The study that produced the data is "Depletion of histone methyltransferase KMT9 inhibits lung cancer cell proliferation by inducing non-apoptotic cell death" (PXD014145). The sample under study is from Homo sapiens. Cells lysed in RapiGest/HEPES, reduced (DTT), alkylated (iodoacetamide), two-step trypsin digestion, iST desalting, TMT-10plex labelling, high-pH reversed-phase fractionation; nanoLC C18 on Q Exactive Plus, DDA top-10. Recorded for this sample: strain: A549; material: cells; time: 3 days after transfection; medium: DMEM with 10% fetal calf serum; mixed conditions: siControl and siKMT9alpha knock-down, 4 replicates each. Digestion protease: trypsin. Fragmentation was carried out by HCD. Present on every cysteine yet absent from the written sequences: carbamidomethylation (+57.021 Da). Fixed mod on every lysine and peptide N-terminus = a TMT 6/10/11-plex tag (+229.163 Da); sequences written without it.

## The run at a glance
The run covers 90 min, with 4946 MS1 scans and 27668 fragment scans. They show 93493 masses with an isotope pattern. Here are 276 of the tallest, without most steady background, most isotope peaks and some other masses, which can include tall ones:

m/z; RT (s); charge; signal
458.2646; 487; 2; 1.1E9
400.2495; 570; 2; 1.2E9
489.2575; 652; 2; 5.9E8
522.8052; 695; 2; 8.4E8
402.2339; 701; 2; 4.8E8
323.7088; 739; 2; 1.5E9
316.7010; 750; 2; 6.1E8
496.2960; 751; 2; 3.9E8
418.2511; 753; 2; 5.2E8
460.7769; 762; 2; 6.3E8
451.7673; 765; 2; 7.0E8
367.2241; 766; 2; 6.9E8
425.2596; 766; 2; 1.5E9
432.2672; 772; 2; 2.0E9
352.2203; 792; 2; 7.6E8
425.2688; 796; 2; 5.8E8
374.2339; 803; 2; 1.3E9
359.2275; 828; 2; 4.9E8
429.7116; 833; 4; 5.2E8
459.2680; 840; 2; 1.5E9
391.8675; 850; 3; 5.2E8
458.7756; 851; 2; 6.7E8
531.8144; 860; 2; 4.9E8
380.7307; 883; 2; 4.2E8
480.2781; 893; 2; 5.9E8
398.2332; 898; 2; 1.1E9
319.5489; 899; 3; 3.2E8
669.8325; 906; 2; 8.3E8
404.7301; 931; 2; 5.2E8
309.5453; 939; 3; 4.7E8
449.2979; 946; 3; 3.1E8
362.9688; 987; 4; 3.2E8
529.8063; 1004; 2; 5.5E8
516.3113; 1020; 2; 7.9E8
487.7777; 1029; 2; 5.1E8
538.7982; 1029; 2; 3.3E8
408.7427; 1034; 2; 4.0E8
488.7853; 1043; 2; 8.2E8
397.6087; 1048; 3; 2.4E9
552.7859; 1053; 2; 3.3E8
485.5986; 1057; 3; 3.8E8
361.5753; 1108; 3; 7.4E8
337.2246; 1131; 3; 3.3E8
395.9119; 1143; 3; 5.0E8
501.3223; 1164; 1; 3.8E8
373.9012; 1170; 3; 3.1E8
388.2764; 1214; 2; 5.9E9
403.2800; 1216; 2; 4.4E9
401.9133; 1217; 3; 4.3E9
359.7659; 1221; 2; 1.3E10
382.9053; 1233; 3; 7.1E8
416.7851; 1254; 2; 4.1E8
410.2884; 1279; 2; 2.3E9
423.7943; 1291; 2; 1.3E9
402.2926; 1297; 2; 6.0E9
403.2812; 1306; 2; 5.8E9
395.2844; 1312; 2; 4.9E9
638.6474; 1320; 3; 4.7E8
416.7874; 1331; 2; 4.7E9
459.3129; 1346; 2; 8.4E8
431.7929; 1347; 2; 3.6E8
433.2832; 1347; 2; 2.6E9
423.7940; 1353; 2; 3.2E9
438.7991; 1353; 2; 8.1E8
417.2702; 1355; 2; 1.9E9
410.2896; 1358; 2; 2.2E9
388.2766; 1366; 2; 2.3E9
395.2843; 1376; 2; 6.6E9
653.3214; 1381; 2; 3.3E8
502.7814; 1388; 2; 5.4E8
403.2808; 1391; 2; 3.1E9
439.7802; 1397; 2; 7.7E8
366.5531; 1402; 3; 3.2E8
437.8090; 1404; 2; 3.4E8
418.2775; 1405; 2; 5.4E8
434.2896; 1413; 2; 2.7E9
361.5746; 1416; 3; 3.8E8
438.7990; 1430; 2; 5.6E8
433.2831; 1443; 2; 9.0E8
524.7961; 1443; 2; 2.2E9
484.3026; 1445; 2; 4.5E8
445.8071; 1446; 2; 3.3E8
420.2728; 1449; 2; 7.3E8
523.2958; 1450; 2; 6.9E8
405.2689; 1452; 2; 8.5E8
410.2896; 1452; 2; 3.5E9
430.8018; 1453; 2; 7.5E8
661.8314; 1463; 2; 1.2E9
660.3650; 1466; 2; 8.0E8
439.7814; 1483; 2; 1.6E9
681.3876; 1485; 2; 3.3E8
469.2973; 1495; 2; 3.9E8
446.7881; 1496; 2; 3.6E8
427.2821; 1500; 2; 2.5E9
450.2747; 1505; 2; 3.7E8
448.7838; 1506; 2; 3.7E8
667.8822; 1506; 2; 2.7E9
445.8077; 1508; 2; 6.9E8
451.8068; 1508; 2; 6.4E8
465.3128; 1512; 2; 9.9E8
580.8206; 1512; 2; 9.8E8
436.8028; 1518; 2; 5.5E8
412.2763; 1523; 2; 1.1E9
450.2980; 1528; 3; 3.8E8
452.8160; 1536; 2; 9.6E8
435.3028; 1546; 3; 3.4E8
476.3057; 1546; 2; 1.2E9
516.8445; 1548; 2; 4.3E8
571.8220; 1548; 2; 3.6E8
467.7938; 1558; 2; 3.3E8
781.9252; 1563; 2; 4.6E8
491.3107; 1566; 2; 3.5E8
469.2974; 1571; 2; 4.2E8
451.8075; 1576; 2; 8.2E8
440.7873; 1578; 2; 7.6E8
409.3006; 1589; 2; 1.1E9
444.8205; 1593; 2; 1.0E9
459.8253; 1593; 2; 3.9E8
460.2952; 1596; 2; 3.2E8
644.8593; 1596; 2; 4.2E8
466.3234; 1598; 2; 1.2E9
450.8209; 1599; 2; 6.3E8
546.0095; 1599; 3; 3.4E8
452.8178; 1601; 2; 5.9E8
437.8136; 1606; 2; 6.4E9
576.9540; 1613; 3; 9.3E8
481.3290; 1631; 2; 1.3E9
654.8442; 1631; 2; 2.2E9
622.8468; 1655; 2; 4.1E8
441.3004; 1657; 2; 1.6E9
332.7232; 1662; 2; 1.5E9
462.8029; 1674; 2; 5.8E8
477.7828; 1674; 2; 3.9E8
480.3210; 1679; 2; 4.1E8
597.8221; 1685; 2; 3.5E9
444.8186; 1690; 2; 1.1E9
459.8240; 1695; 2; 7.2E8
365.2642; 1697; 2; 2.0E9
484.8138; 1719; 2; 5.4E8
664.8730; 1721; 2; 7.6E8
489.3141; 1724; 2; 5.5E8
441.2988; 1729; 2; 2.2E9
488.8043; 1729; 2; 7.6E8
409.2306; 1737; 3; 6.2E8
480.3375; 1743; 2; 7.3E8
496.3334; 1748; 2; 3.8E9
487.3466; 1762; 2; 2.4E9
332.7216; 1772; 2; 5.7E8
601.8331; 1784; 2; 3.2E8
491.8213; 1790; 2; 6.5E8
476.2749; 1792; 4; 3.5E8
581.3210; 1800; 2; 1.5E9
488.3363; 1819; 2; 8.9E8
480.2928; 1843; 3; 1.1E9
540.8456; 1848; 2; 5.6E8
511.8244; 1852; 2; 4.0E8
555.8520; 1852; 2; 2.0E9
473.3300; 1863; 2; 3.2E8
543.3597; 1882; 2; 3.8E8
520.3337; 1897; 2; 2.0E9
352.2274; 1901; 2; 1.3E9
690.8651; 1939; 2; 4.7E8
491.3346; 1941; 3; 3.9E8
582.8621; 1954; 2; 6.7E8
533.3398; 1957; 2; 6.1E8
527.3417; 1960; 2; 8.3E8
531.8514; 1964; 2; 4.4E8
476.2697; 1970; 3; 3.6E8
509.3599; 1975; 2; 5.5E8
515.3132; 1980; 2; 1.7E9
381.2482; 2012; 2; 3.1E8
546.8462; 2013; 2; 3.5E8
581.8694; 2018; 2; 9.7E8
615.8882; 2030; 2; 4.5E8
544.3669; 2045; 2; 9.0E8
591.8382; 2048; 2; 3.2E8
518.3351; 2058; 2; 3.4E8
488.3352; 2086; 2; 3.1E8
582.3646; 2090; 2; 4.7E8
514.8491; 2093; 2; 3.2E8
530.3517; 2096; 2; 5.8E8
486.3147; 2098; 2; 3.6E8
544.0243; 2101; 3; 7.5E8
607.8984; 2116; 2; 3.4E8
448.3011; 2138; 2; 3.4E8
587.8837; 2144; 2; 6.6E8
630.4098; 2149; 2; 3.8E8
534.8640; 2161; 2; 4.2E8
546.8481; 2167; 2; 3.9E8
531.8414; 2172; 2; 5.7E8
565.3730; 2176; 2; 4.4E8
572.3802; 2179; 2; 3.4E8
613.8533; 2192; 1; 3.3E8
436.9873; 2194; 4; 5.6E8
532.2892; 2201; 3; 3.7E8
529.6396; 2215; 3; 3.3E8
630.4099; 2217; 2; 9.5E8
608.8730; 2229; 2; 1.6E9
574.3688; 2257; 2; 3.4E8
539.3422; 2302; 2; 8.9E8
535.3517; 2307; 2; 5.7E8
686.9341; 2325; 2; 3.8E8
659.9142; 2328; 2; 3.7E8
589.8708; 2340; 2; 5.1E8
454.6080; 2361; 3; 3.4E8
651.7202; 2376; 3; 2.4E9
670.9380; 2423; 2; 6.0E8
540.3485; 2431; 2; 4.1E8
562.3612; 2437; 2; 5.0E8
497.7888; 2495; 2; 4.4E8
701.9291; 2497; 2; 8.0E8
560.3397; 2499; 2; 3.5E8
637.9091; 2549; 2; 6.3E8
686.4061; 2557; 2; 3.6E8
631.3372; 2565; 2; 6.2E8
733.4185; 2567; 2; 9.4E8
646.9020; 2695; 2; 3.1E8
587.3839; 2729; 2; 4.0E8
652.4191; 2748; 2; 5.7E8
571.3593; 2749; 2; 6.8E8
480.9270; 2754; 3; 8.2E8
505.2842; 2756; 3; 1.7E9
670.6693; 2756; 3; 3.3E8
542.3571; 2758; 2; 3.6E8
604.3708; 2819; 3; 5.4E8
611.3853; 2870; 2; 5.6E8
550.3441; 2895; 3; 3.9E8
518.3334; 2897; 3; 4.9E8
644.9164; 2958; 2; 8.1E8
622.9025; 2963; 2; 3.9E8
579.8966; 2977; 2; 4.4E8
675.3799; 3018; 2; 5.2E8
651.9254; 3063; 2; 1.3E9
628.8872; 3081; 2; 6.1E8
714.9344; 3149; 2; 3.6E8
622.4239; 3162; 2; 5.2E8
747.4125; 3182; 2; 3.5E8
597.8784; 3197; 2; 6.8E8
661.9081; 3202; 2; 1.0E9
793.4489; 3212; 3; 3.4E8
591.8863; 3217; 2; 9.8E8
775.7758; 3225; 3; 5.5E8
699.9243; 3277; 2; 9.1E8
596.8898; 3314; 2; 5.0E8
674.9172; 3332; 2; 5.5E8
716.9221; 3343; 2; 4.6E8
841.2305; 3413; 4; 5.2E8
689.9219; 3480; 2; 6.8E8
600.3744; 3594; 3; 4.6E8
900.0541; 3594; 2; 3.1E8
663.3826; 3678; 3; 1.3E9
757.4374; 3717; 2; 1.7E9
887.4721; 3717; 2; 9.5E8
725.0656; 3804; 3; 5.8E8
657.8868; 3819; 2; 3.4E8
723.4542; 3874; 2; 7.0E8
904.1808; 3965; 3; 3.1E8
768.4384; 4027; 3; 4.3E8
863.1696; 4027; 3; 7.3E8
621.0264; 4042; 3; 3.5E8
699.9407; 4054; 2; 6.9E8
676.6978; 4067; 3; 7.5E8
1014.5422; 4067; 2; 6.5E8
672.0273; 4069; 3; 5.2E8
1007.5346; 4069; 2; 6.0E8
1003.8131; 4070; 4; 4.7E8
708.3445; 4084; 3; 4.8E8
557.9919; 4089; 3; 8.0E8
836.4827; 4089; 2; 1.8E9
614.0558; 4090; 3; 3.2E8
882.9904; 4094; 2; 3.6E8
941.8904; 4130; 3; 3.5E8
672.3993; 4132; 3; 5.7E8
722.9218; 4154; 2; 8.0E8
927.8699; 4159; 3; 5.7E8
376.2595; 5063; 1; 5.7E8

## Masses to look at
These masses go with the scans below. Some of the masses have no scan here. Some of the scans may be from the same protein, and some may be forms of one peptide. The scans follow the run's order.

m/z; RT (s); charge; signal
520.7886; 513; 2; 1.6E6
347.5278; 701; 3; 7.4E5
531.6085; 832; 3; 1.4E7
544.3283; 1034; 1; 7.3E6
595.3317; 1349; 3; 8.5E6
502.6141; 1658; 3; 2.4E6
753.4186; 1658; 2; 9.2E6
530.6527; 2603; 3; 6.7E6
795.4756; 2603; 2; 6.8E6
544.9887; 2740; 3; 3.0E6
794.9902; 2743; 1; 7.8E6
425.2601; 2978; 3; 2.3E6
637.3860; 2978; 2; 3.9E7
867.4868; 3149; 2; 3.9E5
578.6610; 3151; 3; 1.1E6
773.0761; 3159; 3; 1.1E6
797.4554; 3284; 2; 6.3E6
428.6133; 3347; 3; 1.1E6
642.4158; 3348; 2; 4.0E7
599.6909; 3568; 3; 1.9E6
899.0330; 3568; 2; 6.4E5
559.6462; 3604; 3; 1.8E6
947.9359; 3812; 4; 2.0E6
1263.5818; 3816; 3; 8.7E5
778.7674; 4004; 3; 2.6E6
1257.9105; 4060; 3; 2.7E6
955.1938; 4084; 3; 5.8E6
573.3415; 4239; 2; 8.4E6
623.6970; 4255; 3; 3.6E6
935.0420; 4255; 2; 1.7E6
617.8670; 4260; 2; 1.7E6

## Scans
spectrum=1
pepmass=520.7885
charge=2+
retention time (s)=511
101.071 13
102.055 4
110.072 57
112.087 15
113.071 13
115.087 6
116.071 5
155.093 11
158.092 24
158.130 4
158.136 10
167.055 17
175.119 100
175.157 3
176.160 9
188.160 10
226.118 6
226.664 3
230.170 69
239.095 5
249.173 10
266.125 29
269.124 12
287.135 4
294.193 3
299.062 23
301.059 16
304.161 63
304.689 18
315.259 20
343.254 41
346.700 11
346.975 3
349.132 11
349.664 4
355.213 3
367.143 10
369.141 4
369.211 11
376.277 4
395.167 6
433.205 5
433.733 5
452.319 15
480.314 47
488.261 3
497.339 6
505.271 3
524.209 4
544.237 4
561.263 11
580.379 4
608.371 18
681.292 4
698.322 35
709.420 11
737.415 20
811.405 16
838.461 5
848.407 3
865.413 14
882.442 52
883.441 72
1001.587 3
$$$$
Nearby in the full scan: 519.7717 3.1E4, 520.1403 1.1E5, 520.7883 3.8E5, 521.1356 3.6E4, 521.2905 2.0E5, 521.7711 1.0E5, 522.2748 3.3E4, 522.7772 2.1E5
Peptide matches:
1. IHADAER | weak
Source protein: Deformed epidermal autoregulatory factor 1 homolog (DEAF1, O75398), if the peptide is right
Ions assigned: 175.119 (y1); 304.161 (y2); 561.263 (y5); 698.322 (y6); 349.664 (y6²⁺); 343.254 (b1); 480.314 (b2); 737.415 (b5); 369.211 (b5²⁺); 433.733 (b6²⁺); 158.092 (y1-NH3); 287.135 (y2-NH3); 544.237 (y5-NH3); 681.292 (y6-NH3); 315.259 (a1); 452.319 (a2); 709.420 (a5); 395.167 (HADA internal); 102.055 (imm(E)); 110.072 (imm(H)); 112.087 (imm(R-NH3)); 230.170 (whole tag)

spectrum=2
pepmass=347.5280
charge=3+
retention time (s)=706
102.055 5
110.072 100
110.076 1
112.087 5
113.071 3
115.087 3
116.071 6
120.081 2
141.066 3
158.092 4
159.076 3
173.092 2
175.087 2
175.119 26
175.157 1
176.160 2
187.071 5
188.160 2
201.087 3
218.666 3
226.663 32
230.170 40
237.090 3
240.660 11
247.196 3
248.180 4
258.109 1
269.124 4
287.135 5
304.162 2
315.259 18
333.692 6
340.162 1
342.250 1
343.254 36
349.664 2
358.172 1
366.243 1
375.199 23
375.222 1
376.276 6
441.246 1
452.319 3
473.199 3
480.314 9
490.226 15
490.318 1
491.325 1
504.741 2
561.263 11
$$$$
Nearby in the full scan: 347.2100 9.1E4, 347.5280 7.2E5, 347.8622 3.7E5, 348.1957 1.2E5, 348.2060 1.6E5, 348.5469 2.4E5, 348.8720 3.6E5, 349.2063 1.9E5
Peptide matches:
1. IHADAER | very strong
Source protein: Deformed epidermal autoregulatory factor 1 homolog (DEAF1, O75398)
Ions assigned: 175.119 (y1); 304.162 (y2); 375.199 (y3); 490.226 (y4); 561.263 (y5); 349.664 (y6²⁺); 343.254 (b1); 480.314 (b2); 240.660 (b2²⁺); 333.692 (b4²⁺); 158.092 (y1-NH3); 287.135 (y2-NH3); 358.172 (y3-NH3); 473.199 (y4-NH3); 315.259 (a1); 452.319 (a2); 159.076 (AD-CO internal); 173.092 (AE-CO internal); 187.071 (AD internal); 201.087 (AE internal); 258.109 (ADA internal); 102.055 (imm(E)); 110.072 (imm(H)); 112.087 (imm(R-NH3)); 230.170 (whole tag)

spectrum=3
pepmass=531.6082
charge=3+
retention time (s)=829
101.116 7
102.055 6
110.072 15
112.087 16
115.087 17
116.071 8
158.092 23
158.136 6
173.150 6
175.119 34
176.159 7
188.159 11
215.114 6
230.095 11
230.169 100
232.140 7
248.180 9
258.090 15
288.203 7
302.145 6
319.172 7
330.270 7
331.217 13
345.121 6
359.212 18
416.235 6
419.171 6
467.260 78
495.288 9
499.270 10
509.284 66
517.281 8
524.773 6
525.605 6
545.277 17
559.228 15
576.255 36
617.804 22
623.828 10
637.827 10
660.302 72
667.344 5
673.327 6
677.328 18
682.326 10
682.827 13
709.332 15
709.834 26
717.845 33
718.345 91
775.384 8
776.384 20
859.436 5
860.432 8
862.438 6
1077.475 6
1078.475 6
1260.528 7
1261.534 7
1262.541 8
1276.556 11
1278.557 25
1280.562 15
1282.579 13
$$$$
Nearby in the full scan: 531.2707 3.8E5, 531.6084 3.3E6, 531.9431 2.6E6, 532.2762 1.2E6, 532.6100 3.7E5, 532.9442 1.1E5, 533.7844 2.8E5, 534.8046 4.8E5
Peptide matches:
1. EGEDKPCSGR | very strong
Source protein: Integrin beta-4 (ITGB4, P16144)
Ions assigned: 175.119 (y1); 232.140 (y2); 319.172 (y3); 576.255 (y5); 467.260 (y6²⁺); 524.773 (y7²⁺); 617.804 (y9²⁺); 359.212 (b1); 416.235 (b2); 545.277 (b3); 660.302 (b4); 509.284 (b5²⁺); 637.827 (b7²⁺); 158.092 (y1-NH3); 215.114 (y2-NH3); 302.145 (y3-NH3); 559.228 (y5-NH3); 331.217 (a1); 517.281 (a3); 525.605 (parent-H2O³⁺); 230.095 (PC-CO internal); 258.090 (PC internal); 345.121 (PCS internal); 102.055 (imm(E)); 112.087 (imm(R-NH3)); 230.169 (whole tag)

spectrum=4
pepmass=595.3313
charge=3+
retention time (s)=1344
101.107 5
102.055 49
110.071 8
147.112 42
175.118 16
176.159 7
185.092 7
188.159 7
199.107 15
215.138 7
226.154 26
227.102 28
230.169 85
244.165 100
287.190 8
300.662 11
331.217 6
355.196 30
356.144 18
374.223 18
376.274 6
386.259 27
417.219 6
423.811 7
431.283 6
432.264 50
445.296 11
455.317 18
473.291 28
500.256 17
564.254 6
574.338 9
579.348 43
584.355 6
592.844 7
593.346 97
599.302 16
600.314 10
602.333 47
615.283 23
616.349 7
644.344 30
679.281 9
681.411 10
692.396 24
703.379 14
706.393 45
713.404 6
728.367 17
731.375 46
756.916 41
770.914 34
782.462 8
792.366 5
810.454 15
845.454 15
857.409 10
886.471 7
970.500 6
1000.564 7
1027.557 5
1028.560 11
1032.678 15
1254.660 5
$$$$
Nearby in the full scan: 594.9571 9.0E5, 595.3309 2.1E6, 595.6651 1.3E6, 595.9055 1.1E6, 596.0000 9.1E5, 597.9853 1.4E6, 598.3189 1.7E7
Peptide matches: unassigned

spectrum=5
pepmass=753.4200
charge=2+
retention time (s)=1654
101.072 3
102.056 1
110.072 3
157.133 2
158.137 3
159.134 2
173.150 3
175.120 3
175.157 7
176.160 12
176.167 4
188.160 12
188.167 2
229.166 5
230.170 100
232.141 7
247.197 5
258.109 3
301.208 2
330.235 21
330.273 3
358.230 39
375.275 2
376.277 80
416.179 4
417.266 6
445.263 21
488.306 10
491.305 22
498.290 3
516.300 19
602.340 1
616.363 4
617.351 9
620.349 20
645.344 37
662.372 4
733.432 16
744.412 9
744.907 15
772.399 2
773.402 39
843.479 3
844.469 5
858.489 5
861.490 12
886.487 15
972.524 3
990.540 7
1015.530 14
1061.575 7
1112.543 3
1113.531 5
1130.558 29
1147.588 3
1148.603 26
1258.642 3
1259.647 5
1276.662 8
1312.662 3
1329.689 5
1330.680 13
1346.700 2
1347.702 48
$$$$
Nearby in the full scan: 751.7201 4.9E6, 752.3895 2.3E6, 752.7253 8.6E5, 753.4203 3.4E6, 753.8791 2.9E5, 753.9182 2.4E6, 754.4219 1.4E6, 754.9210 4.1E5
Peptide matches:
1. QSAEQLEDK | strong
Source protein: Phosphoacetylglucosamine mutase (PGM3, O95394)
Ions assigned: 376.277 (y1); 491.305 (y2); 620.349 (y3); 733.432 (y4); 861.490 (y5); 990.540 (y6); 1061.575 (y7); 1148.603 (y8); 358.230 (b1); 445.263 (b2); 516.300 (b3); 645.344 (b4); 773.402 (b5); 886.487 (b6); 1015.530 (b7); 1130.558 (b8); 602.340 (y3-H2O); 843.479 (y5-H2O); 844.469 (y5-NH3); 972.524 (y6-H2O); 498.290 (b3-H2O); 1112.543 (b8-H2O); 1113.531 (b8-NH3); 330.235 (a1); 417.266 (a2); 488.306 (a3); 617.351 (a4); 858.489 (a6); 744.412 (parent-H2O²⁺); 744.907 (parent-NH3²⁺); 258.109 (EQ internal); 416.179 (SAEQ internal); 101.072 (imm(Q)); 102.056 (imm(E)); 230.170 (whole tag)

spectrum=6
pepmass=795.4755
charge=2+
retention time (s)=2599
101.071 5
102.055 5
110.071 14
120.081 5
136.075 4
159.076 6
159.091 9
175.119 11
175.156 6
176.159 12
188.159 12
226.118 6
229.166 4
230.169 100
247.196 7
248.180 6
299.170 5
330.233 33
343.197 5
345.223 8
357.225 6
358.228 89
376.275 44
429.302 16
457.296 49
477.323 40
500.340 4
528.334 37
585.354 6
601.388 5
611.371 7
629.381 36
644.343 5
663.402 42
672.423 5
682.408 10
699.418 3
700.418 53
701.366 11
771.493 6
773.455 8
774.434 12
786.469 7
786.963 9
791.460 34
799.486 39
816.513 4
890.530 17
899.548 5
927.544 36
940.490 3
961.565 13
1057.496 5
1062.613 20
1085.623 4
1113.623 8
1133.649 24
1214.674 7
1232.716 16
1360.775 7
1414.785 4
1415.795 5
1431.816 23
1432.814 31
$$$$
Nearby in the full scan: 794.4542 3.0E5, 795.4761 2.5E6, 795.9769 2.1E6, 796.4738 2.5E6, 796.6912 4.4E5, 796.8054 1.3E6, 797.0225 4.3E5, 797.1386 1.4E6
Peptide matches:
1. QVATAVQWTK | very strong
Source protein: Integrin alpha-5 (ITGA5, P08648)
Ions assigned: 376.275 (y1); 477.323 (y2); 663.402 (y3); 791.460 (y4); 890.530 (y5); 961.565 (y6); 1062.613 (y7); 1133.649 (y8); 1232.716 (y9); 358.228 (b1); 457.296 (b2); 528.334 (b3); 629.381 (b4); 700.418 (b5); 799.486 (b6); 927.544 (b7); 1113.623 (b8); 1214.674 (b9); 773.455 (y4-H2O); 774.434 (y4-NH3); 611.371 (b4-H2O); 682.408 (b5-H2O); 330.233 (a1); 429.302 (a2); 500.340 (a3); 601.388 (a4); 672.423 (a5); 771.493 (a6); 899.548 (a7); 1085.623 (a8); 786.469 (parent-H2O²⁺); 786.963 (parent-NH3²⁺); 299.170 (AVQ internal); 343.197 (VATA internal); 101.071 (imm(Q)); 159.091 (imm(W)); 230.169 (whole tag)

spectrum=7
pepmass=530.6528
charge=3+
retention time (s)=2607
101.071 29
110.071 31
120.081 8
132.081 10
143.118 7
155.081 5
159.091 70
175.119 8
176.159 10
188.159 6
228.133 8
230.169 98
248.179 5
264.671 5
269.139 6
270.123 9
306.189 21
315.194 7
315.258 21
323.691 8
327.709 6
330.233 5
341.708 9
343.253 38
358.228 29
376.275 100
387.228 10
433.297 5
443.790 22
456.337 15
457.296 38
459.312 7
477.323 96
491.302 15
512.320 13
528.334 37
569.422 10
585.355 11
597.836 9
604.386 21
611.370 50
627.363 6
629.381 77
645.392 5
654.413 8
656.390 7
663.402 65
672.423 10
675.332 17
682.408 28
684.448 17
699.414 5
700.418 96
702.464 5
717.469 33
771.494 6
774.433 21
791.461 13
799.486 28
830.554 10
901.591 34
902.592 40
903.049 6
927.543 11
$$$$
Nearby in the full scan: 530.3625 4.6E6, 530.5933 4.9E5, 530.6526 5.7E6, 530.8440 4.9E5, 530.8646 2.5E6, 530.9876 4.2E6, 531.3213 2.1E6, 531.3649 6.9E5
Same neutral mass as scan 6, at another charge and at about the same time. Recurring here: scan 6's b4, b5, b6, b7, y1, y2, y3 and y4.
Peptide matches:
1. QVATAVQWTK | very strong
Source protein: Integrin alpha-5 (ITGA5, P08648)
Ions assigned: 376.275 (y1); 477.323 (y2); 663.402 (y3); 791.461 (y4); 358.228 (b1); 457.296 (b2); 528.334 (b3); 629.381 (b4); 700.418 (b5); 799.486 (b6); 927.543 (b7); 459.312 (y2-H2O); 645.392 (y3-H2O); 323.691 (y3-NH3²⁺); 774.433 (y4-NH3); 387.228 (y4-H2O²⁺); 611.370 (b4-H2O); 682.408 (b5-H2O); 330.233 (a1); 672.423 (a5); 771.494 (a6); 228.133 (VQ internal); 101.071 (imm(Q)); 159.091 (imm(W)); 230.169 (whole tag)

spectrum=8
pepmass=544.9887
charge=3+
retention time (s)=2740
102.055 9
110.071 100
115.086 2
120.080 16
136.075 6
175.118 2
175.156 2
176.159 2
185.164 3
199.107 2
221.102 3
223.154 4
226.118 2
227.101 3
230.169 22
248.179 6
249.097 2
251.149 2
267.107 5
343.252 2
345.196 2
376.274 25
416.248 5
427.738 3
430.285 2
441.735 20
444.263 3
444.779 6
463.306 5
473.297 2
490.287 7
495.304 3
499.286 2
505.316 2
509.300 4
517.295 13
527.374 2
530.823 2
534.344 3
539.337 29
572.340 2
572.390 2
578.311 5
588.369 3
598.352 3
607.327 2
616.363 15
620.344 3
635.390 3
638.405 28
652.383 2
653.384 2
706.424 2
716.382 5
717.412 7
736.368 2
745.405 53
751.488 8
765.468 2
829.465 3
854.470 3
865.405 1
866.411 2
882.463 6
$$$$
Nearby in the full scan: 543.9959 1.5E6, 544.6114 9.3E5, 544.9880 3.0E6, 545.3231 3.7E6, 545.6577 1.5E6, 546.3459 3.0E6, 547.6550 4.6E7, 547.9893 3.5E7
Peptide matches:
1. WTVEHIVYK | very strong
Source protein: DNA mismatch repair protein Mlh1 (MLH1, P40692)
Ions assigned: 376.274 (y1); 539.337 (y2); 638.405 (y3); 751.488 (y4); 444.779 (y5²⁺); 509.300 (y6²⁺); 416.248 (b1); 517.295 (b2); 616.363 (b3); 745.405 (b4); 882.463 (b5); 441.735 (b5²⁺); 499.286 (b2-H2O); 598.352 (b3-H2O); 620.344 (b8-H2O²⁺); 588.369 (a3); 717.412 (a4); 854.470 (a5); 223.154 (HI-CO internal); 249.097 (EH-H2O internal); 251.149 (HI internal); 267.107 (EH internal); 102.055 (imm(E)); 110.071 (imm(H)); 136.075 (imm(Y)); 230.169 (whole tag)

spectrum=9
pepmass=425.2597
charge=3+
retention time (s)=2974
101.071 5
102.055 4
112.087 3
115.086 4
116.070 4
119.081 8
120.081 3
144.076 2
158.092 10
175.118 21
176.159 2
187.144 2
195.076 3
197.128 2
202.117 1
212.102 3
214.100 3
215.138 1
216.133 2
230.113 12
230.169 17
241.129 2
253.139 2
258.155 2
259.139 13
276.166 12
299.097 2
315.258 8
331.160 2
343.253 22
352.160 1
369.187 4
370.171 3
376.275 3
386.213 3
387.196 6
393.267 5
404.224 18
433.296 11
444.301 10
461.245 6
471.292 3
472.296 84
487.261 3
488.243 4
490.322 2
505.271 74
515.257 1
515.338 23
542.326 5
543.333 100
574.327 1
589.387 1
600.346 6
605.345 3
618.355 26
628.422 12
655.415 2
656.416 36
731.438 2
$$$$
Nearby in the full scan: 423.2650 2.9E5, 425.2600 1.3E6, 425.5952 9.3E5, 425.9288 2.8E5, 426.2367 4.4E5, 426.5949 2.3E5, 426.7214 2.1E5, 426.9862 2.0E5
Peptide matches:
1. LEALITQTR | very strong
Source protein: Signal recognition particle subunit SRP68 (SRP68, Q9UHB9)
Ions assigned: 175.118 (y1); 276.166 (y2); 404.224 (y3); 505.271 (y4); 253.139 (y4²⁺); 618.355 (y5); 731.438 (y6); 343.253 (b1); 472.296 (b2); 543.333 (b3); 656.416 (b4); 158.092 (y1-NH3); 258.155 (y2-H2O); 259.139 (y2-NH3); 386.213 (y3-H2O); 387.196 (y3-NH3); 487.261 (y4-H2O); 488.243 (y4-NH3); 600.346 (y5-H2O); 315.258 (a1); 444.301 (a2); 515.338 (a3); 628.422 (a4); 187.144 (IT-CO internal); 197.128 (IT-H2O internal); 202.117 (TQ-CO internal); 212.102 (TQ-H2O internal); 215.138 (IT internal); 230.113 (TQ internal); 331.160 (TQT internal); 101.071 (imm(Q)); 102.055 (imm(E)); 112.087 (imm(R-NH3)); 230.169 (whole tag)

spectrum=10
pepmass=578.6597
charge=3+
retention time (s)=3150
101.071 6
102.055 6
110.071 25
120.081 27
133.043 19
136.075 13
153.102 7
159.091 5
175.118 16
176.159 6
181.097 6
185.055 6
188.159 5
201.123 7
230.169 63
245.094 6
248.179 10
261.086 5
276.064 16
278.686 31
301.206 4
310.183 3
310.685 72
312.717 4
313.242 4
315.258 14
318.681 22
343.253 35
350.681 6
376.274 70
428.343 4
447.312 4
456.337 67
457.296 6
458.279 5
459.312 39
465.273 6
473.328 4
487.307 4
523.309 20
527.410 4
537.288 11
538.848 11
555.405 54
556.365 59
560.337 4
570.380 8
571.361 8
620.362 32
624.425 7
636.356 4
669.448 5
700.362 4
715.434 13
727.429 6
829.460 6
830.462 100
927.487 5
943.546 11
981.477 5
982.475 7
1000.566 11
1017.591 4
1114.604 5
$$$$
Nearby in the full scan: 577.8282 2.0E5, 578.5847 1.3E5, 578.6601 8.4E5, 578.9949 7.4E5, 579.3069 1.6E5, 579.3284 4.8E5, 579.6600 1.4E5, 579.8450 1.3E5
Peptide matches:
1. LLVCDLGNPM[+15.9949]K | very strong
Source protein: Integrin alpha-5 (ITGA5, P08648)
Ions assigned: 376.274 (y1); 523.309 (y2); 620.362 (y3); 310.685 (y3²⁺); 343.253 (b1); 456.337 (b2); 555.405 (b3); 715.434 (b4); 830.462 (b5); 943.546 (b6); 1000.566 (b7); 1114.604 (b8); 459.312 (y2-CH4SO); 556.365 (y3-CH4SO); 278.686 (y3-CH4SO²⁺); 727.429 (y5-CH4SO); 315.258 (a1); 428.343 (a2); 527.410 (a3); 245.094 (PM[+15.9949] internal); 276.064 (CD internal); 133.043 (imm(C(cam))); 230.169 (whole tag)

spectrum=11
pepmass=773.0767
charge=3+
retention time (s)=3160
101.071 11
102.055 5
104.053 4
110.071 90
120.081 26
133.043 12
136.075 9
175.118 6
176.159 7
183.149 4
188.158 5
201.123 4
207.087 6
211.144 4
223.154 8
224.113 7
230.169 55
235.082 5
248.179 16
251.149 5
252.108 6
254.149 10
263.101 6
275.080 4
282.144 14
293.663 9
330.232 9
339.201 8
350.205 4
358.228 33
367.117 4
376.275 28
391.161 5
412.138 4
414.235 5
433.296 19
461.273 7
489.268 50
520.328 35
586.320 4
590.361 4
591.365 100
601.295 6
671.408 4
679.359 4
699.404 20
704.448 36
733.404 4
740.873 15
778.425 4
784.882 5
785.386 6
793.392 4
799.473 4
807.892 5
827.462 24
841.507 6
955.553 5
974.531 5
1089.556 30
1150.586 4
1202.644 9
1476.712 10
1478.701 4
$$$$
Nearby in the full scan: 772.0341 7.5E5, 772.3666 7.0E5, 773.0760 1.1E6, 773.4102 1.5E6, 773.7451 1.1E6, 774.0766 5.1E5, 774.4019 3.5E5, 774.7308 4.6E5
Peptide matches:
1. QMPLQFDLCNHIASGK | very strong
Source protein: Zinc finger CCCH domain-containing protein 7A (ZC3H7A, Q8IWR0)
Ions assigned: 376.275 (y1); 433.296 (y2); 520.328 (y3); 591.365 (y4); 704.448 (y5); 841.507 (y6); 955.553 (y7); 358.228 (b1); 489.268 (b2); 586.320 (b3); 699.404 (b4); 827.462 (b5); 974.531 (b6); 1089.556 (b7); 1202.644 (b8); 1476.712 (b10); 330.232 (a1); 461.273 (a2); 671.408 (a4); 799.473 (a5); 183.149 (PL-CO internal); 211.144 (PL internal); 223.154 (HI-CO internal); 224.113 (NH-CO internal); 251.149 (HI internal); 252.108 (NH internal); 263.101 (FD internal); 275.080 (CN internal); 339.201 (PLQ internal); 391.161 (QFD internal); 412.138 (CNH internal); 601.295 (PLQFD internal); 101.071 (imm(Q)); 104.053 (imm(M)); 110.071 (imm(H)); 120.081 (imm(F)); 133.043 (imm(C(cam))); 230.169 (whole tag)

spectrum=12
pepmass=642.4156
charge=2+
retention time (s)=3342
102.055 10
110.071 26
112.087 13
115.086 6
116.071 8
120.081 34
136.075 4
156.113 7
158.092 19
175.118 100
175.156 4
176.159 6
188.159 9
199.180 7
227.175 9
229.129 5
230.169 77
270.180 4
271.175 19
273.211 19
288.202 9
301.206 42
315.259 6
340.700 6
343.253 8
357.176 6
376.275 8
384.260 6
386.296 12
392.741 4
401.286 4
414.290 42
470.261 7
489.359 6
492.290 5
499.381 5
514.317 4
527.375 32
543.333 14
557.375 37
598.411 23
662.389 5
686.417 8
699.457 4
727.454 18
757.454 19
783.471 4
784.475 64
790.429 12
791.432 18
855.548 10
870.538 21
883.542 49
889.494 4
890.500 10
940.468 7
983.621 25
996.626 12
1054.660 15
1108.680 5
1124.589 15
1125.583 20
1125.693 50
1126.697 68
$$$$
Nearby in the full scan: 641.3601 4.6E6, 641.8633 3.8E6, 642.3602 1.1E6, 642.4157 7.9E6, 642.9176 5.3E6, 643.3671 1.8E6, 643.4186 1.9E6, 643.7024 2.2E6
Peptide matches:
1. ALLAEGVILR | very strong
Source protein: Small ribosomal subunit protein mS23 (MRPS23, Q9Y3D9)
Ions assigned: 175.118 (y1); 288.202 (y2); 401.286 (y3); 557.375 (y5); 686.417 (y6); 757.454 (y7); 870.538 (y8); 983.621 (y9); 301.206 (b1); 414.290 (b2); 527.375 (b3); 598.411 (b4); 727.454 (b5); 784.475 (b6); 883.542 (b7); 996.626 (b8); 158.092 (y1-NH3); 271.175 (y2-NH3); 384.260 (y3-NH3); 273.211 (a1); 386.296 (a2); 499.381 (a3); 699.457 (a5); 855.548 (a7); 199.180 (LL-CO internal); 227.175 (LL internal); 270.180 (GVI internal); 357.176 (AEGV internal); 102.055 (imm(E)); 112.087 (imm(R-NH3)); 230.169 (whole tag)

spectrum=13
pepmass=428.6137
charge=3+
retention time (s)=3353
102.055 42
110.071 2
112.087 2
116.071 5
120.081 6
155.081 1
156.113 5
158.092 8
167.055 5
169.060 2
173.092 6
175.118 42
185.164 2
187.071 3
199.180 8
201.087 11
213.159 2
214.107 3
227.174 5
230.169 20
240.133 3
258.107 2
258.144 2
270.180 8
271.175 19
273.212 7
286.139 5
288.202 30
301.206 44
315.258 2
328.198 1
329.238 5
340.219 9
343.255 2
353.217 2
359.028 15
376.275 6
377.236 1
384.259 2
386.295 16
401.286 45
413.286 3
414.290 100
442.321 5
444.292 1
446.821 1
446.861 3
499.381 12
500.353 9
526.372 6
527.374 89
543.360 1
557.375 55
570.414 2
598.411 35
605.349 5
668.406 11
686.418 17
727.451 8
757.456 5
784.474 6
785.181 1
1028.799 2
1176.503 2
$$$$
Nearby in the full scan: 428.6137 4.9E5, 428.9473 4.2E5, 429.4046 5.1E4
The same neutral mass as scan 12, at another charge and at about the same time. Recurring here: scan 12's b5, b6, y1, y2, y3, y5, y6 and y7.
Peptide matches:
1. ALLAEGVILR | very strong
Source protein: Small ribosomal subunit protein mS23 (MRPS23, Q9Y3D9)
Ions assigned: 175.118 (y1); 288.202 (y2); 401.286 (y3); 500.353 (y4); 557.375 (y5); 686.418 (y6); 757.456 (y7); 301.206 (b1); 414.290 (b2); 527.374 (b3); 598.411 (b4); 727.451 (b5); 784.474 (b6); 158.092 (y1-NH3); 271.175 (y2-NH3); 384.259 (y3-NH3); 668.406 (y6-H2O); 273.212 (a1); 386.295 (a2); 499.381 (a3); 570.414 (a4); 169.060 (EG-H2O internal); 173.092 (AE-CO internal); 185.164 (VI-CO internal); 187.071 (EG internal); 199.180 (LL-CO internal); 201.087 (AE internal); 213.159 (VI internal); 227.174 (LL internal); 258.107 (AEG internal); 270.180 (GVI internal); 286.139 (EGV internal); 102.055 (imm(E)); 112.087 (imm(R-NH3)); 230.169 (whole tag)

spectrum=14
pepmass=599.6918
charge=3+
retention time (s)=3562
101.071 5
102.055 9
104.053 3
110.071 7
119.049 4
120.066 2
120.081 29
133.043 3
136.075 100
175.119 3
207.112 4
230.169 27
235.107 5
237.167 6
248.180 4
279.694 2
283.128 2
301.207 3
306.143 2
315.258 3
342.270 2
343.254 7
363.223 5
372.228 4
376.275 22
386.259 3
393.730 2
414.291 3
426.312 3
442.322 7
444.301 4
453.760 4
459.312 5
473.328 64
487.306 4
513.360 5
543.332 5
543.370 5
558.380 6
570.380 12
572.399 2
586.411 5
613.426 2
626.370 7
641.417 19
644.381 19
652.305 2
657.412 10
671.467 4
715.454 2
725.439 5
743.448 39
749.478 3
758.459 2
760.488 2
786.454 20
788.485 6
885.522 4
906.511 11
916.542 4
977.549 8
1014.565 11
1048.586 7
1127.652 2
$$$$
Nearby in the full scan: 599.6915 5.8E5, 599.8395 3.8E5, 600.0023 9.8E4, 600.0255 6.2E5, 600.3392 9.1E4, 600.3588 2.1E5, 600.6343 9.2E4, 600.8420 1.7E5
Peptide matches:
1. AIETVYAAYLPK | very strong
Source protein: DNA mismatch repair protein Mlh1 (MLH1, P40692)
Ions assigned: 376.275 (y1); 473.328 (y2); 237.167 (y2²⁺); 586.411 (y3); 749.478 (y4); 301.207 (b1); 414.291 (b2); 543.332 (b3); 644.381 (b4); 743.448 (b5); 906.511 (b6); 977.549 (b7); 1048.586 (b8); 626.370 (b4-H2O); 725.439 (b5-H2O); 715.454 (a5); 207.112 (YA-CO internal); 235.107 (YA internal); 306.143 (YAA internal); 102.055 (imm(E)); 136.075 (imm(Y)); 230.169 (whole tag)

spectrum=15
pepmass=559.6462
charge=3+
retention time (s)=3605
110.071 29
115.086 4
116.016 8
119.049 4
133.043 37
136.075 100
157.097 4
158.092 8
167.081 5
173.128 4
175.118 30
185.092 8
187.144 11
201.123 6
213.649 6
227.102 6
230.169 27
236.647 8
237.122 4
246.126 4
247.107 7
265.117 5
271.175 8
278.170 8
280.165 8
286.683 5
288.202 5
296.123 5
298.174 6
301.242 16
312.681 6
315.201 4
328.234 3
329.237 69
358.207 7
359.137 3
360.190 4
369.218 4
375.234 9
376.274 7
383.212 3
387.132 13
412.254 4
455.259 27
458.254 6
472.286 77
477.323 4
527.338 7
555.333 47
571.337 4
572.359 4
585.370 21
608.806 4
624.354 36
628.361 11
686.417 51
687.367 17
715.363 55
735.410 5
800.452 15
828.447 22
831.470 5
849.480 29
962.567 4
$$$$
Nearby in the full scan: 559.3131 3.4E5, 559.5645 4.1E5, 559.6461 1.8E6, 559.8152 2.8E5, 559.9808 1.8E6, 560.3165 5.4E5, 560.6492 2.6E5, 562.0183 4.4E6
Peptide matches:
1. VPECLYTLPSLR | very strong
Source protein: Isoform 2 of Protein flightless-1 homolog (FLII, Q13045-2) (or a close relative)
Ions assigned: 175.118 (y1); 288.202 (y2); 375.234 (y3); 472.286 (y4); 236.647 (y4²⁺); 585.370 (y5); 686.417 (y6); 849.480 (y7); 962.567 (y8); 329.237 (b1); 555.333 (b3); 715.363 (b4); 828.447 (b5); 158.092 (y1-NH3); 271.175 (y2-NH3); 358.207 (y3-NH3); 455.259 (y4-NH3); 831.470 (y7-H2O); 301.242 (a1); 527.338 (a3); 687.367 (a4); 800.452 (a5); 157.097 (PS-CO internal); 167.081 (PS-H2O internal); 173.128 (SL-CO internal); 185.092 (PS internal); 201.123 (SL internal); 227.102 (PE internal); 237.122 (YT-CO internal); 247.107 (YT-H2O internal); 265.117 (YT internal); 280.165 (LPS-H2O internal); 298.174 (LPS internal); 387.132 (PEC internal); 133.043 (imm(C(cam))); 136.075 (imm(Y)); 230.169 (whole tag)

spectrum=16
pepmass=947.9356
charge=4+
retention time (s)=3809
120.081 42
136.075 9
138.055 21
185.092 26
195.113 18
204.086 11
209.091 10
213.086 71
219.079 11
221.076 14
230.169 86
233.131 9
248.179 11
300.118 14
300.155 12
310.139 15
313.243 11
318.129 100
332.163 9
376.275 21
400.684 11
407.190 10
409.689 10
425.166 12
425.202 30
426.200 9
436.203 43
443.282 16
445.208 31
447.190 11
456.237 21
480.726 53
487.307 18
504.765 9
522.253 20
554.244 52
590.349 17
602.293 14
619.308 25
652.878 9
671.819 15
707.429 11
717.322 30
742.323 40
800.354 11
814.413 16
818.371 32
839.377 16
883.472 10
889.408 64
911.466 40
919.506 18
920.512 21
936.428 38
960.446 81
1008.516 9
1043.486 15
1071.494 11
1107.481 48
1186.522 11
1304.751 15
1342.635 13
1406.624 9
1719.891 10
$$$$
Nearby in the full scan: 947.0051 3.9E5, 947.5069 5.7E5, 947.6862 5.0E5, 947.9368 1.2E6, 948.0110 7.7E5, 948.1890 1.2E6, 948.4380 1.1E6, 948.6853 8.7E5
Peptide matches:
1. EQDDTAAM[+15.9949]LADFIDCPPDDEKPPPPTEPDS via the M+1 peak | strong
Source protein: Proline-, glutamic acid- and leucine-rich protein 1 (PELP1, Q8IZL8)
Ions assigned: 221.076 (y2); 318.129 (y3); 742.323 (y7); 839.377 (y8); 936.428 (y9); 602.293 (b3); 717.322 (b4); 818.371 (b5); 889.408 (b6); 960.446 (b7); 1107.481 (b8); 1406.624 (b11); 300.118 (y3-H2O); 800.354 (b5-H2O); 1043.486 (b8-CH4SO); 1342.635 (b11-CH4SO); 300.155 (LAD internal); 310.139 (PPD internal); 332.163 (AM[+15.9949]L internal); 425.166 (PPDD internal); 425.202 (PPTE internal); 447.190 (M[+15.9949]LAD internal); 522.253 (PPPTE internal); 619.308 (PPPPTE internal); 814.413 (PDDEK internal); 911.466 (PPDDEK internal); 120.081 (imm(F)); 230.169 (whole tag)

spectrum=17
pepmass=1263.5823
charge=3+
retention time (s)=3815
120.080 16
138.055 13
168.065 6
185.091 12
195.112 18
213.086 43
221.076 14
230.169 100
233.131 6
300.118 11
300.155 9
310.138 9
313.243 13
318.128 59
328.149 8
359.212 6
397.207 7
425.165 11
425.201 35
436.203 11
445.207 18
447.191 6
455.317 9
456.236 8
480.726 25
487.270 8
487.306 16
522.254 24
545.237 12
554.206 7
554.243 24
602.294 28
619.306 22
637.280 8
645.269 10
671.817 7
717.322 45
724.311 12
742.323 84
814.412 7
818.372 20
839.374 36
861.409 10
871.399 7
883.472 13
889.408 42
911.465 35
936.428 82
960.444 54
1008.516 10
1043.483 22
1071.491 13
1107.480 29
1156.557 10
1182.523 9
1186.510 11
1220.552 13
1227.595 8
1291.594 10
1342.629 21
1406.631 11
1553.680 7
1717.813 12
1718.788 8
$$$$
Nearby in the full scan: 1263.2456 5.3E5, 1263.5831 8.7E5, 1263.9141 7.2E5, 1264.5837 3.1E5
Peptide matches:
1. EQDDTAAM[+15.9949]LADFIDCPPDDEKPPPPTEPDS via the M+1 peak | very strong
Source protein: Proline-, glutamic acid- and leucine-rich protein 1 (PELP1, Q8IZL8)
Ions assigned: 221.076 (y2); 318.128 (y3); 645.269 (y6); 742.323 (y7); 839.374 (y8); 936.428 (y9); 359.212 (b1); 487.270 (b2); 602.294 (b3); 717.322 (b4); 818.372 (b5); 889.408 (b6); 960.444 (b7); 1107.480 (b8); 1220.552 (b9); 1291.594 (b10); 1406.631 (b11); 1553.680 (b12); 300.118 (y3-H2O); 724.311 (y7-H2O); 871.399 (b6-H2O); 1043.483 (b8-CH4SO); 1156.557 (b9-CH4SO); 1227.595 (b10-CH4SO); 1342.629 (b11-CH4SO); 1717.813 (b14-CH4SO); 861.409 (a6); 185.091 (PD-CO internal); 195.112 (PP internal); 213.086 (PD internal); 300.155 (LAD internal); 310.138 (PPD internal); 328.149 (PTE internal); 425.165 (PPDD internal); 425.201 (PPTE internal); 447.191 (M[+15.9949]LAD internal); 455.317 (KP internal); 487.306 (EK internal); 522.254 (PPPTE internal); 554.206 (PPDDE internal); 619.306 (PPPPTE internal); 637.280 (PPTEPD internal); 814.412 (PDDEK internal); 911.465 (PPDDEK internal); 120.080 (imm(F)); 230.169 (whole tag)

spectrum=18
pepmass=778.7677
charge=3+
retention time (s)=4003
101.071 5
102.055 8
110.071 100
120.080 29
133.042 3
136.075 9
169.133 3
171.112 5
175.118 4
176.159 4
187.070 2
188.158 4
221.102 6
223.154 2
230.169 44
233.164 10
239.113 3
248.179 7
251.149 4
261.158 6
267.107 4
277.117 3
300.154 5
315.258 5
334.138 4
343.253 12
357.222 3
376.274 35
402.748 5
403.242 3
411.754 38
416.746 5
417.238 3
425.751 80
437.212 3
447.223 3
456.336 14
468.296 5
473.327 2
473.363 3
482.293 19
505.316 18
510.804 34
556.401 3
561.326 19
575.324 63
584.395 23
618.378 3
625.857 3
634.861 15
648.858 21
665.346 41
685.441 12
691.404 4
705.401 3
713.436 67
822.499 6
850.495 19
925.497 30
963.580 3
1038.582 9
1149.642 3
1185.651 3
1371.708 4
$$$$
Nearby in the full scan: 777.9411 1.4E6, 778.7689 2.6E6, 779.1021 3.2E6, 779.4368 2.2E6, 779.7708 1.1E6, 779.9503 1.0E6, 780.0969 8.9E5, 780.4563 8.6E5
Peptide matches:
1. LLQEHLGEFIFLCEK | very strong
Source protein: Zinc finger CCCH domain-containing protein 7A (ZC3H7A, Q8IWR0)
Ions assigned: 376.274 (y1); 505.316 (y2); 665.346 (y3); 925.497 (y5); 1038.582 (y6); 1185.651 (y7); 1371.708 (y9); 343.253 (b1); 456.336 (b2); 584.395 (b3); 713.436 (b4); 850.495 (b5); 425.751 (b5²⁺); 963.580 (b6); 482.293 (b6²⁺); 510.804 (b7²⁺); 1149.642 (b8); 575.324 (b8²⁺); 648.858 (b9²⁺); 705.401 (b10²⁺); 416.746 (b5-H2O²⁺); 417.238 (b5-NH3²⁺); 315.258 (a1); 556.401 (a3); 685.441 (a4); 822.499 (a5); 171.112 (LG internal); 187.070 (GE internal); 223.154 (HL-CO internal); 233.164 (FI-CO internal); 239.113 (EH-CO internal); 251.149 (HL internal); 261.158 (FI internal); 267.107 (EH internal); 277.117 (EF internal); 300.154 (LGE internal); 334.138 (GEF internal); 437.212 (EHLG internal); 447.223 (LGEF internal); 101.071 (imm(Q)); 102.055 (imm(E)); 110.071 (imm(H)); 120.080 (imm(F)); 133.042 (imm(C(cam))); 230.169 (whole tag)

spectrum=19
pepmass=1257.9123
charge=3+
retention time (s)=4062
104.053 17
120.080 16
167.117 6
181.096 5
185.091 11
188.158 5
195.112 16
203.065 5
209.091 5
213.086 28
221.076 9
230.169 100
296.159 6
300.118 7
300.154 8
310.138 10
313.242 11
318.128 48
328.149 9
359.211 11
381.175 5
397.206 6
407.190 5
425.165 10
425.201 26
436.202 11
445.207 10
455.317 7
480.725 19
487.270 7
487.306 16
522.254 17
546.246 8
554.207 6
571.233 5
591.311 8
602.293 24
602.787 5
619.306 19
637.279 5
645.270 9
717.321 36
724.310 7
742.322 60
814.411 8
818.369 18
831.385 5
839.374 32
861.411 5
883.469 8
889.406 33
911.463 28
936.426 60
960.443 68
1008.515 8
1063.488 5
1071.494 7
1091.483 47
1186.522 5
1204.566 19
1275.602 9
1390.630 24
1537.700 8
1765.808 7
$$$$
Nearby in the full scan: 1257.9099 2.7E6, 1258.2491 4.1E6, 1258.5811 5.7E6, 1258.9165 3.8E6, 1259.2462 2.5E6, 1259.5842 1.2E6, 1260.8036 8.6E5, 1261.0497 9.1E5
Peptide matches:
1. EQDDTAAMLADFIDCPPDDEKPPPPTEPDS | very strong
Source protein: Proline-, glutamic acid- and leucine-rich protein 1 (PELP1, Q8IZL8)
Ions assigned: 221.076 (y2); 318.128 (y3); 645.270 (y6); 742.322 (y7); 839.374 (y8); 936.426 (y9); 359.211 (b1); 487.270 (b2); 602.293 (b3); 717.321 (b4); 818.369 (b5); 889.406 (b6); 960.443 (b7); 1091.483 (b8); 1204.566 (b9); 1275.602 (b10); 1390.630 (b11); 1537.700 (b12); 1765.808 (b14); 203.065 (y2-H2O); 300.118 (y3-H2O); 724.310 (y7-H2O); 861.411 (a6); 1063.488 (a8); 167.117 (PP-CO internal); 185.091 (PD-CO internal); 195.112 (PP internal); 213.086 (PD internal); 296.159 (PPT internal); 300.154 (LAD internal); 310.138 (PPD internal); 328.149 (PTE internal); 425.165 (PPDD internal); 425.201 (PPTE internal); 455.317 (KP internal); 487.306 (EK internal); 522.254 (PPPTE internal); 554.207 (PPDDE internal); 619.306 (PPPPTE internal); 637.279 (PPTEPD internal); 814.411 (PDDEK internal); 911.463 (PPDDEK internal); 104.053 (imm(M)); 120.080 (imm(F)); 230.169 (whole tag)

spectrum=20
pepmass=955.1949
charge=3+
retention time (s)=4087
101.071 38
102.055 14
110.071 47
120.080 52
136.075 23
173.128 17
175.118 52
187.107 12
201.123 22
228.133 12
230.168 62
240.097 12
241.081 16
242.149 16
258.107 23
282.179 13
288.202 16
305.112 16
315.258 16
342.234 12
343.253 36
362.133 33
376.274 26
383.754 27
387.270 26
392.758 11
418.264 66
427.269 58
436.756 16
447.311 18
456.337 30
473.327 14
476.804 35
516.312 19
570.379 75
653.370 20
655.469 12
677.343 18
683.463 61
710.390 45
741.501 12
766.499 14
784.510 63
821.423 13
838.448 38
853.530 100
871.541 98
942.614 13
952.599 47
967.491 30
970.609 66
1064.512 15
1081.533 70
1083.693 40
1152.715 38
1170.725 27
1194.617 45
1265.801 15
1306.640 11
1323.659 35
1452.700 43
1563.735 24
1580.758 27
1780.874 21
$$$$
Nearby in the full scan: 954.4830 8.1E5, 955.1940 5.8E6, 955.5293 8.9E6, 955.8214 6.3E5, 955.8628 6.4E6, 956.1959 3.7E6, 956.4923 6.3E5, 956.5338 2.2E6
Peptide matches:
1. IINLTSVLSLQEEINEQGHEVLR | very strong
Source protein: DNA mismatch repair protein Mlh1 (MLH1, P40692)
Ions assigned: 175.118 (y1); 288.202 (y2); 387.270 (y3); 516.312 (y4); 653.370 (y5); 710.390 (y6); 838.448 (y7); 967.491 (y8); 1081.533 (y9); 1194.617 (y10); 1323.659 (y11); 1452.700 (y12); 1580.758 (y13); 1780.874 (y15); 343.253 (b1); 456.337 (b2); 570.379 (b3); 683.463 (b4); 784.510 (b5); 871.541 (b6); 970.609 (b7); 1083.693 (b8); 1170.725 (b9); 821.423 (y7-NH3); 1064.512 (y9-NH3); 1306.640 (y11-NH3); 1563.735 (y13-NH3); 766.499 (b5-H2O); 853.530 (b6-H2O); 952.599 (b7-H2O); 1152.715 (b9-H2O); 1265.801 (b10-H2O); 315.258 (a1); 655.469 (a4); 942.614 (a7); 173.128 (LS-CO internal); 187.107 (SV internal); 201.123 (LS internal); 228.133 (IN internal); 240.097 (QE-H2O internal); 242.149 (LQ internal); 258.107 (QE internal); 101.071 (imm(Q)); 102.055 (imm(E)); 110.071 (imm(H)); 230.168 (whole tag)

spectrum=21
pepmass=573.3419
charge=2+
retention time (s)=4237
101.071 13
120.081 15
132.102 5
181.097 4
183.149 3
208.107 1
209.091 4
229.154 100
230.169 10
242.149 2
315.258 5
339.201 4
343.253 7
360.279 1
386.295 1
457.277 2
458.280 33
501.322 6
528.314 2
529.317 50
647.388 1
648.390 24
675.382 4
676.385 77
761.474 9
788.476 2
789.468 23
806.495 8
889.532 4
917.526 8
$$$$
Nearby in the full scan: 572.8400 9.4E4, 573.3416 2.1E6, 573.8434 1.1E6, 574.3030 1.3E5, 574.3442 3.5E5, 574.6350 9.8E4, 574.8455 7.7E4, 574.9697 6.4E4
Peptide matches:
1. LDAFLQPL | very strong
Source protein: DNA mismatch repair protein Mlh1 (MLH1, P40692)
Ions assigned: 132.102 (y1); 229.154 (y2); 343.253 (b1); 458.280 (b2); 529.317 (b3); 676.385 (b4); 789.468 (b5); 917.526 (b6); 339.201 (y3-H2O); 315.258 (a1); 501.322 (a3); 648.390 (a4); 761.474 (a5); 889.532 (a6); 242.149 (LQ internal); 101.071 (imm(Q)); 120.081 (imm(F)); 230.169 (whole tag)

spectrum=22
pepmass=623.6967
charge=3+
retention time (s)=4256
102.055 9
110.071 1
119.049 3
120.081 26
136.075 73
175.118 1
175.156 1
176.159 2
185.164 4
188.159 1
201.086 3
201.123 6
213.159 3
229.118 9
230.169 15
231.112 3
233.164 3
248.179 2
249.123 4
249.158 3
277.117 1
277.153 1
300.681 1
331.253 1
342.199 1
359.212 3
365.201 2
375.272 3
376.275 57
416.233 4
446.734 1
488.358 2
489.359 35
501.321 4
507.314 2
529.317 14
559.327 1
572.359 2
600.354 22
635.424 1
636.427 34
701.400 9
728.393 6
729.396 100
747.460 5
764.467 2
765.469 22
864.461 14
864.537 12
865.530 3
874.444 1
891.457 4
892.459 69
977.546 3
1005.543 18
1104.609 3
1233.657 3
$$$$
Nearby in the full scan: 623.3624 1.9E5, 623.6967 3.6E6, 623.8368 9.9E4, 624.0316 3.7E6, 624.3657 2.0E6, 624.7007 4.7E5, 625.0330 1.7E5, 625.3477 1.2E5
Peptide matches:
1. EGLAEYIVEFLK | very strong
Source protein: DNA mismatch repair protein Mlh1 (MLH1, P40692)
Ions assigned: 376.275 (y1); 489.359 (y2); 636.427 (y3); 765.469 (y4); 864.537 (y5); 359.212 (b1); 416.233 (b2); 529.317 (b3); 600.354 (b4); 729.396 (b5); 892.459 (b6); 1005.543 (b7); 1104.609 (b8); 1233.657 (b9); 747.460 (y4-H2O); 874.444 (b6-H2O); 501.321 (a3); 572.359 (a4); 701.400 (a5); 864.461 (a6); 977.546 (a7); 185.164 (IV-CO internal); 201.086 (AE internal); 201.123 (VE-CO internal); 213.159 (IV internal); 229.118 (VE internal); 249.123 (EF-CO internal); 249.158 (YI-CO internal); 277.117 (EF internal); 277.153 (YI internal); 342.199 (IVE internal); 102.055 (imm(E)); 120.081 (imm(F)); 136.075 (imm(Y)); 230.169 (whole tag)

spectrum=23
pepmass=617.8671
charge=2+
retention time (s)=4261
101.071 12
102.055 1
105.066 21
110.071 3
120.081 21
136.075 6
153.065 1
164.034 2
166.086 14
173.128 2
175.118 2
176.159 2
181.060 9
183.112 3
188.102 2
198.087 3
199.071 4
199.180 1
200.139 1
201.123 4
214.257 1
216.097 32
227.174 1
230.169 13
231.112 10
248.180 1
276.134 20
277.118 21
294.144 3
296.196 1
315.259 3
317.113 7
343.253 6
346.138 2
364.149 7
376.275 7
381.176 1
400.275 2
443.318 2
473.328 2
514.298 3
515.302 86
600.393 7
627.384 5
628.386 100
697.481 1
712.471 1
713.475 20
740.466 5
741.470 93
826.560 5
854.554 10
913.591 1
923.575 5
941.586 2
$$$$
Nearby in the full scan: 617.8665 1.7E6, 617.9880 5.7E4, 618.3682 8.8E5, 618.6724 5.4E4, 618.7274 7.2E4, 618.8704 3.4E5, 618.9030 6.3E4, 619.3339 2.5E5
Peptide matches:
1. LGDLLISQF | very strong
Source protein: Rho guanine nucleotide exchange factor 2 (ARHGEF2, Q92974)
Ions assigned: 166.086 (y1); 294.144 (y2); 381.176 (y3); 343.253 (b1); 400.275 (b2); 515.302 (b3); 628.386 (b4); 741.470 (b5); 854.554 (b6); 941.586 (b7); 276.134 (y2-H2O); 277.118 (y2-NH3); 364.149 (y3-NH3); 923.575 (b7-H2O); 315.259 (a1); 600.393 (a4); 713.475 (a5); 826.560 (a6); 913.591 (a7); 173.128 (IS-CO internal); 183.112 (IS-H2O internal); 188.102 (SQ-CO internal); 198.087 (SQ-H2O internal); 199.180 (LL-CO internal); 201.123 (IS internal); 216.097 (SQ internal); 227.174 (LL internal); 101.071 (imm(Q)); 120.081 (imm(F)); 230.169 (whole tag)

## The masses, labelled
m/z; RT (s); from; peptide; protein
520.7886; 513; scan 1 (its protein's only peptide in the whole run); IHADAER (only a guess); DEAF1, if the peptide is right (rests on one peptide)
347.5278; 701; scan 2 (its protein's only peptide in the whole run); IHADAER; DEAF1 (rests on one peptide)
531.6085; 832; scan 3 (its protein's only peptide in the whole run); EGEDKPCSGR; ITGB4 (rests on one peptide)
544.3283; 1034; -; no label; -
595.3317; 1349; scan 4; no label; -
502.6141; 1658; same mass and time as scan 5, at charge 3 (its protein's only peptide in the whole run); QSAEQLEDK; PGM3 (rests on one peptide)
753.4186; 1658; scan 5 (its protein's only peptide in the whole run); QSAEQLEDK; PGM3 (rests on one peptide)
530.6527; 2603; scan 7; QVATAVQWTK; ITGA5
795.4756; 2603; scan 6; QVATAVQWTK; ITGA5
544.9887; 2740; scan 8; WTVEHIVYK; MLH1
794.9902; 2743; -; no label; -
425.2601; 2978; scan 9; LEALITQTR; SRP68
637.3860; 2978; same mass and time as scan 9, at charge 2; LEALITQTR; SRP68
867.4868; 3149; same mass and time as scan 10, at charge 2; LLVCDLGNPM[+15.9949]K; ITGA5
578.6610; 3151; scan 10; LLVCDLGNPM[+15.9949]K; ITGA5
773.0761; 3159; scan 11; QMPLQFDLCNHIASGK; ZC3H7A
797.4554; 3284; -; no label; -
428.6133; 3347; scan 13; ALLAEGVILR; MRPS23
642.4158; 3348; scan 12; ALLAEGVILR; MRPS23
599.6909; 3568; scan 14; AIETVYAAYLPK; MLH1
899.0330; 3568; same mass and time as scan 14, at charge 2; AIETVYAAYLPK; MLH1
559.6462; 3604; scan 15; VPECLYTLPSLR; FLII (or a close relative)
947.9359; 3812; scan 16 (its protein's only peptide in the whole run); EQDDTAAM[+15.9949]LADFIDCPPDDEKPPPPTEPDS via the M+1 peak; PELP1 (rests on one peptide)
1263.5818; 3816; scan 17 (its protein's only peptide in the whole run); EQDDTAAM[+15.9949]LADFIDCPPDDEKPPPPTEPDS via the M+1 peak; PELP1 (rests on one peptide)
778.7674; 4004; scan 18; LLQEHLGEFIFLCEK; ZC3H7A
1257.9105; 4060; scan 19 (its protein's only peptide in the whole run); EQDDTAAMLADFIDCPPDDEKPPPPTEPDS; PELP1 (rests on one peptide)
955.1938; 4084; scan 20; IINLTSVLSLQEEINEQGHEVLR; MLH1
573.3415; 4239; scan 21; LDAFLQPL; MLH1
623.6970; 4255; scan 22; EGLAEYIVEFLK; MLH1
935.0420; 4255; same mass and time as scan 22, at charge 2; EGLAEYIVEFLK; MLH1
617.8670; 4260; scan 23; LGDLLISQF; ARHGEF2

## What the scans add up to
- Scans 6, 7 and 10: 2 peptides of Integrin alpha-5 (ITGA5, P08648). These scans cover residues 728-738 and 981-990 of its 1049 residues.
- Scans 8, 14, 20, 21 and 22: 5 peptides of DNA mismatch repair protein Mlh1 (MLH1, P40692). These scans cover residues 275-286, 393-400, 500-522, 605-616 and 714-722 of its 756 residues.
- Scans 11 and 18: 2 peptides of Zinc finger CCCH domain-containing protein 7A (ZC3H7A, Q8IWR0). These scans cover residues 560-574 and 767-782 of its 971 residues.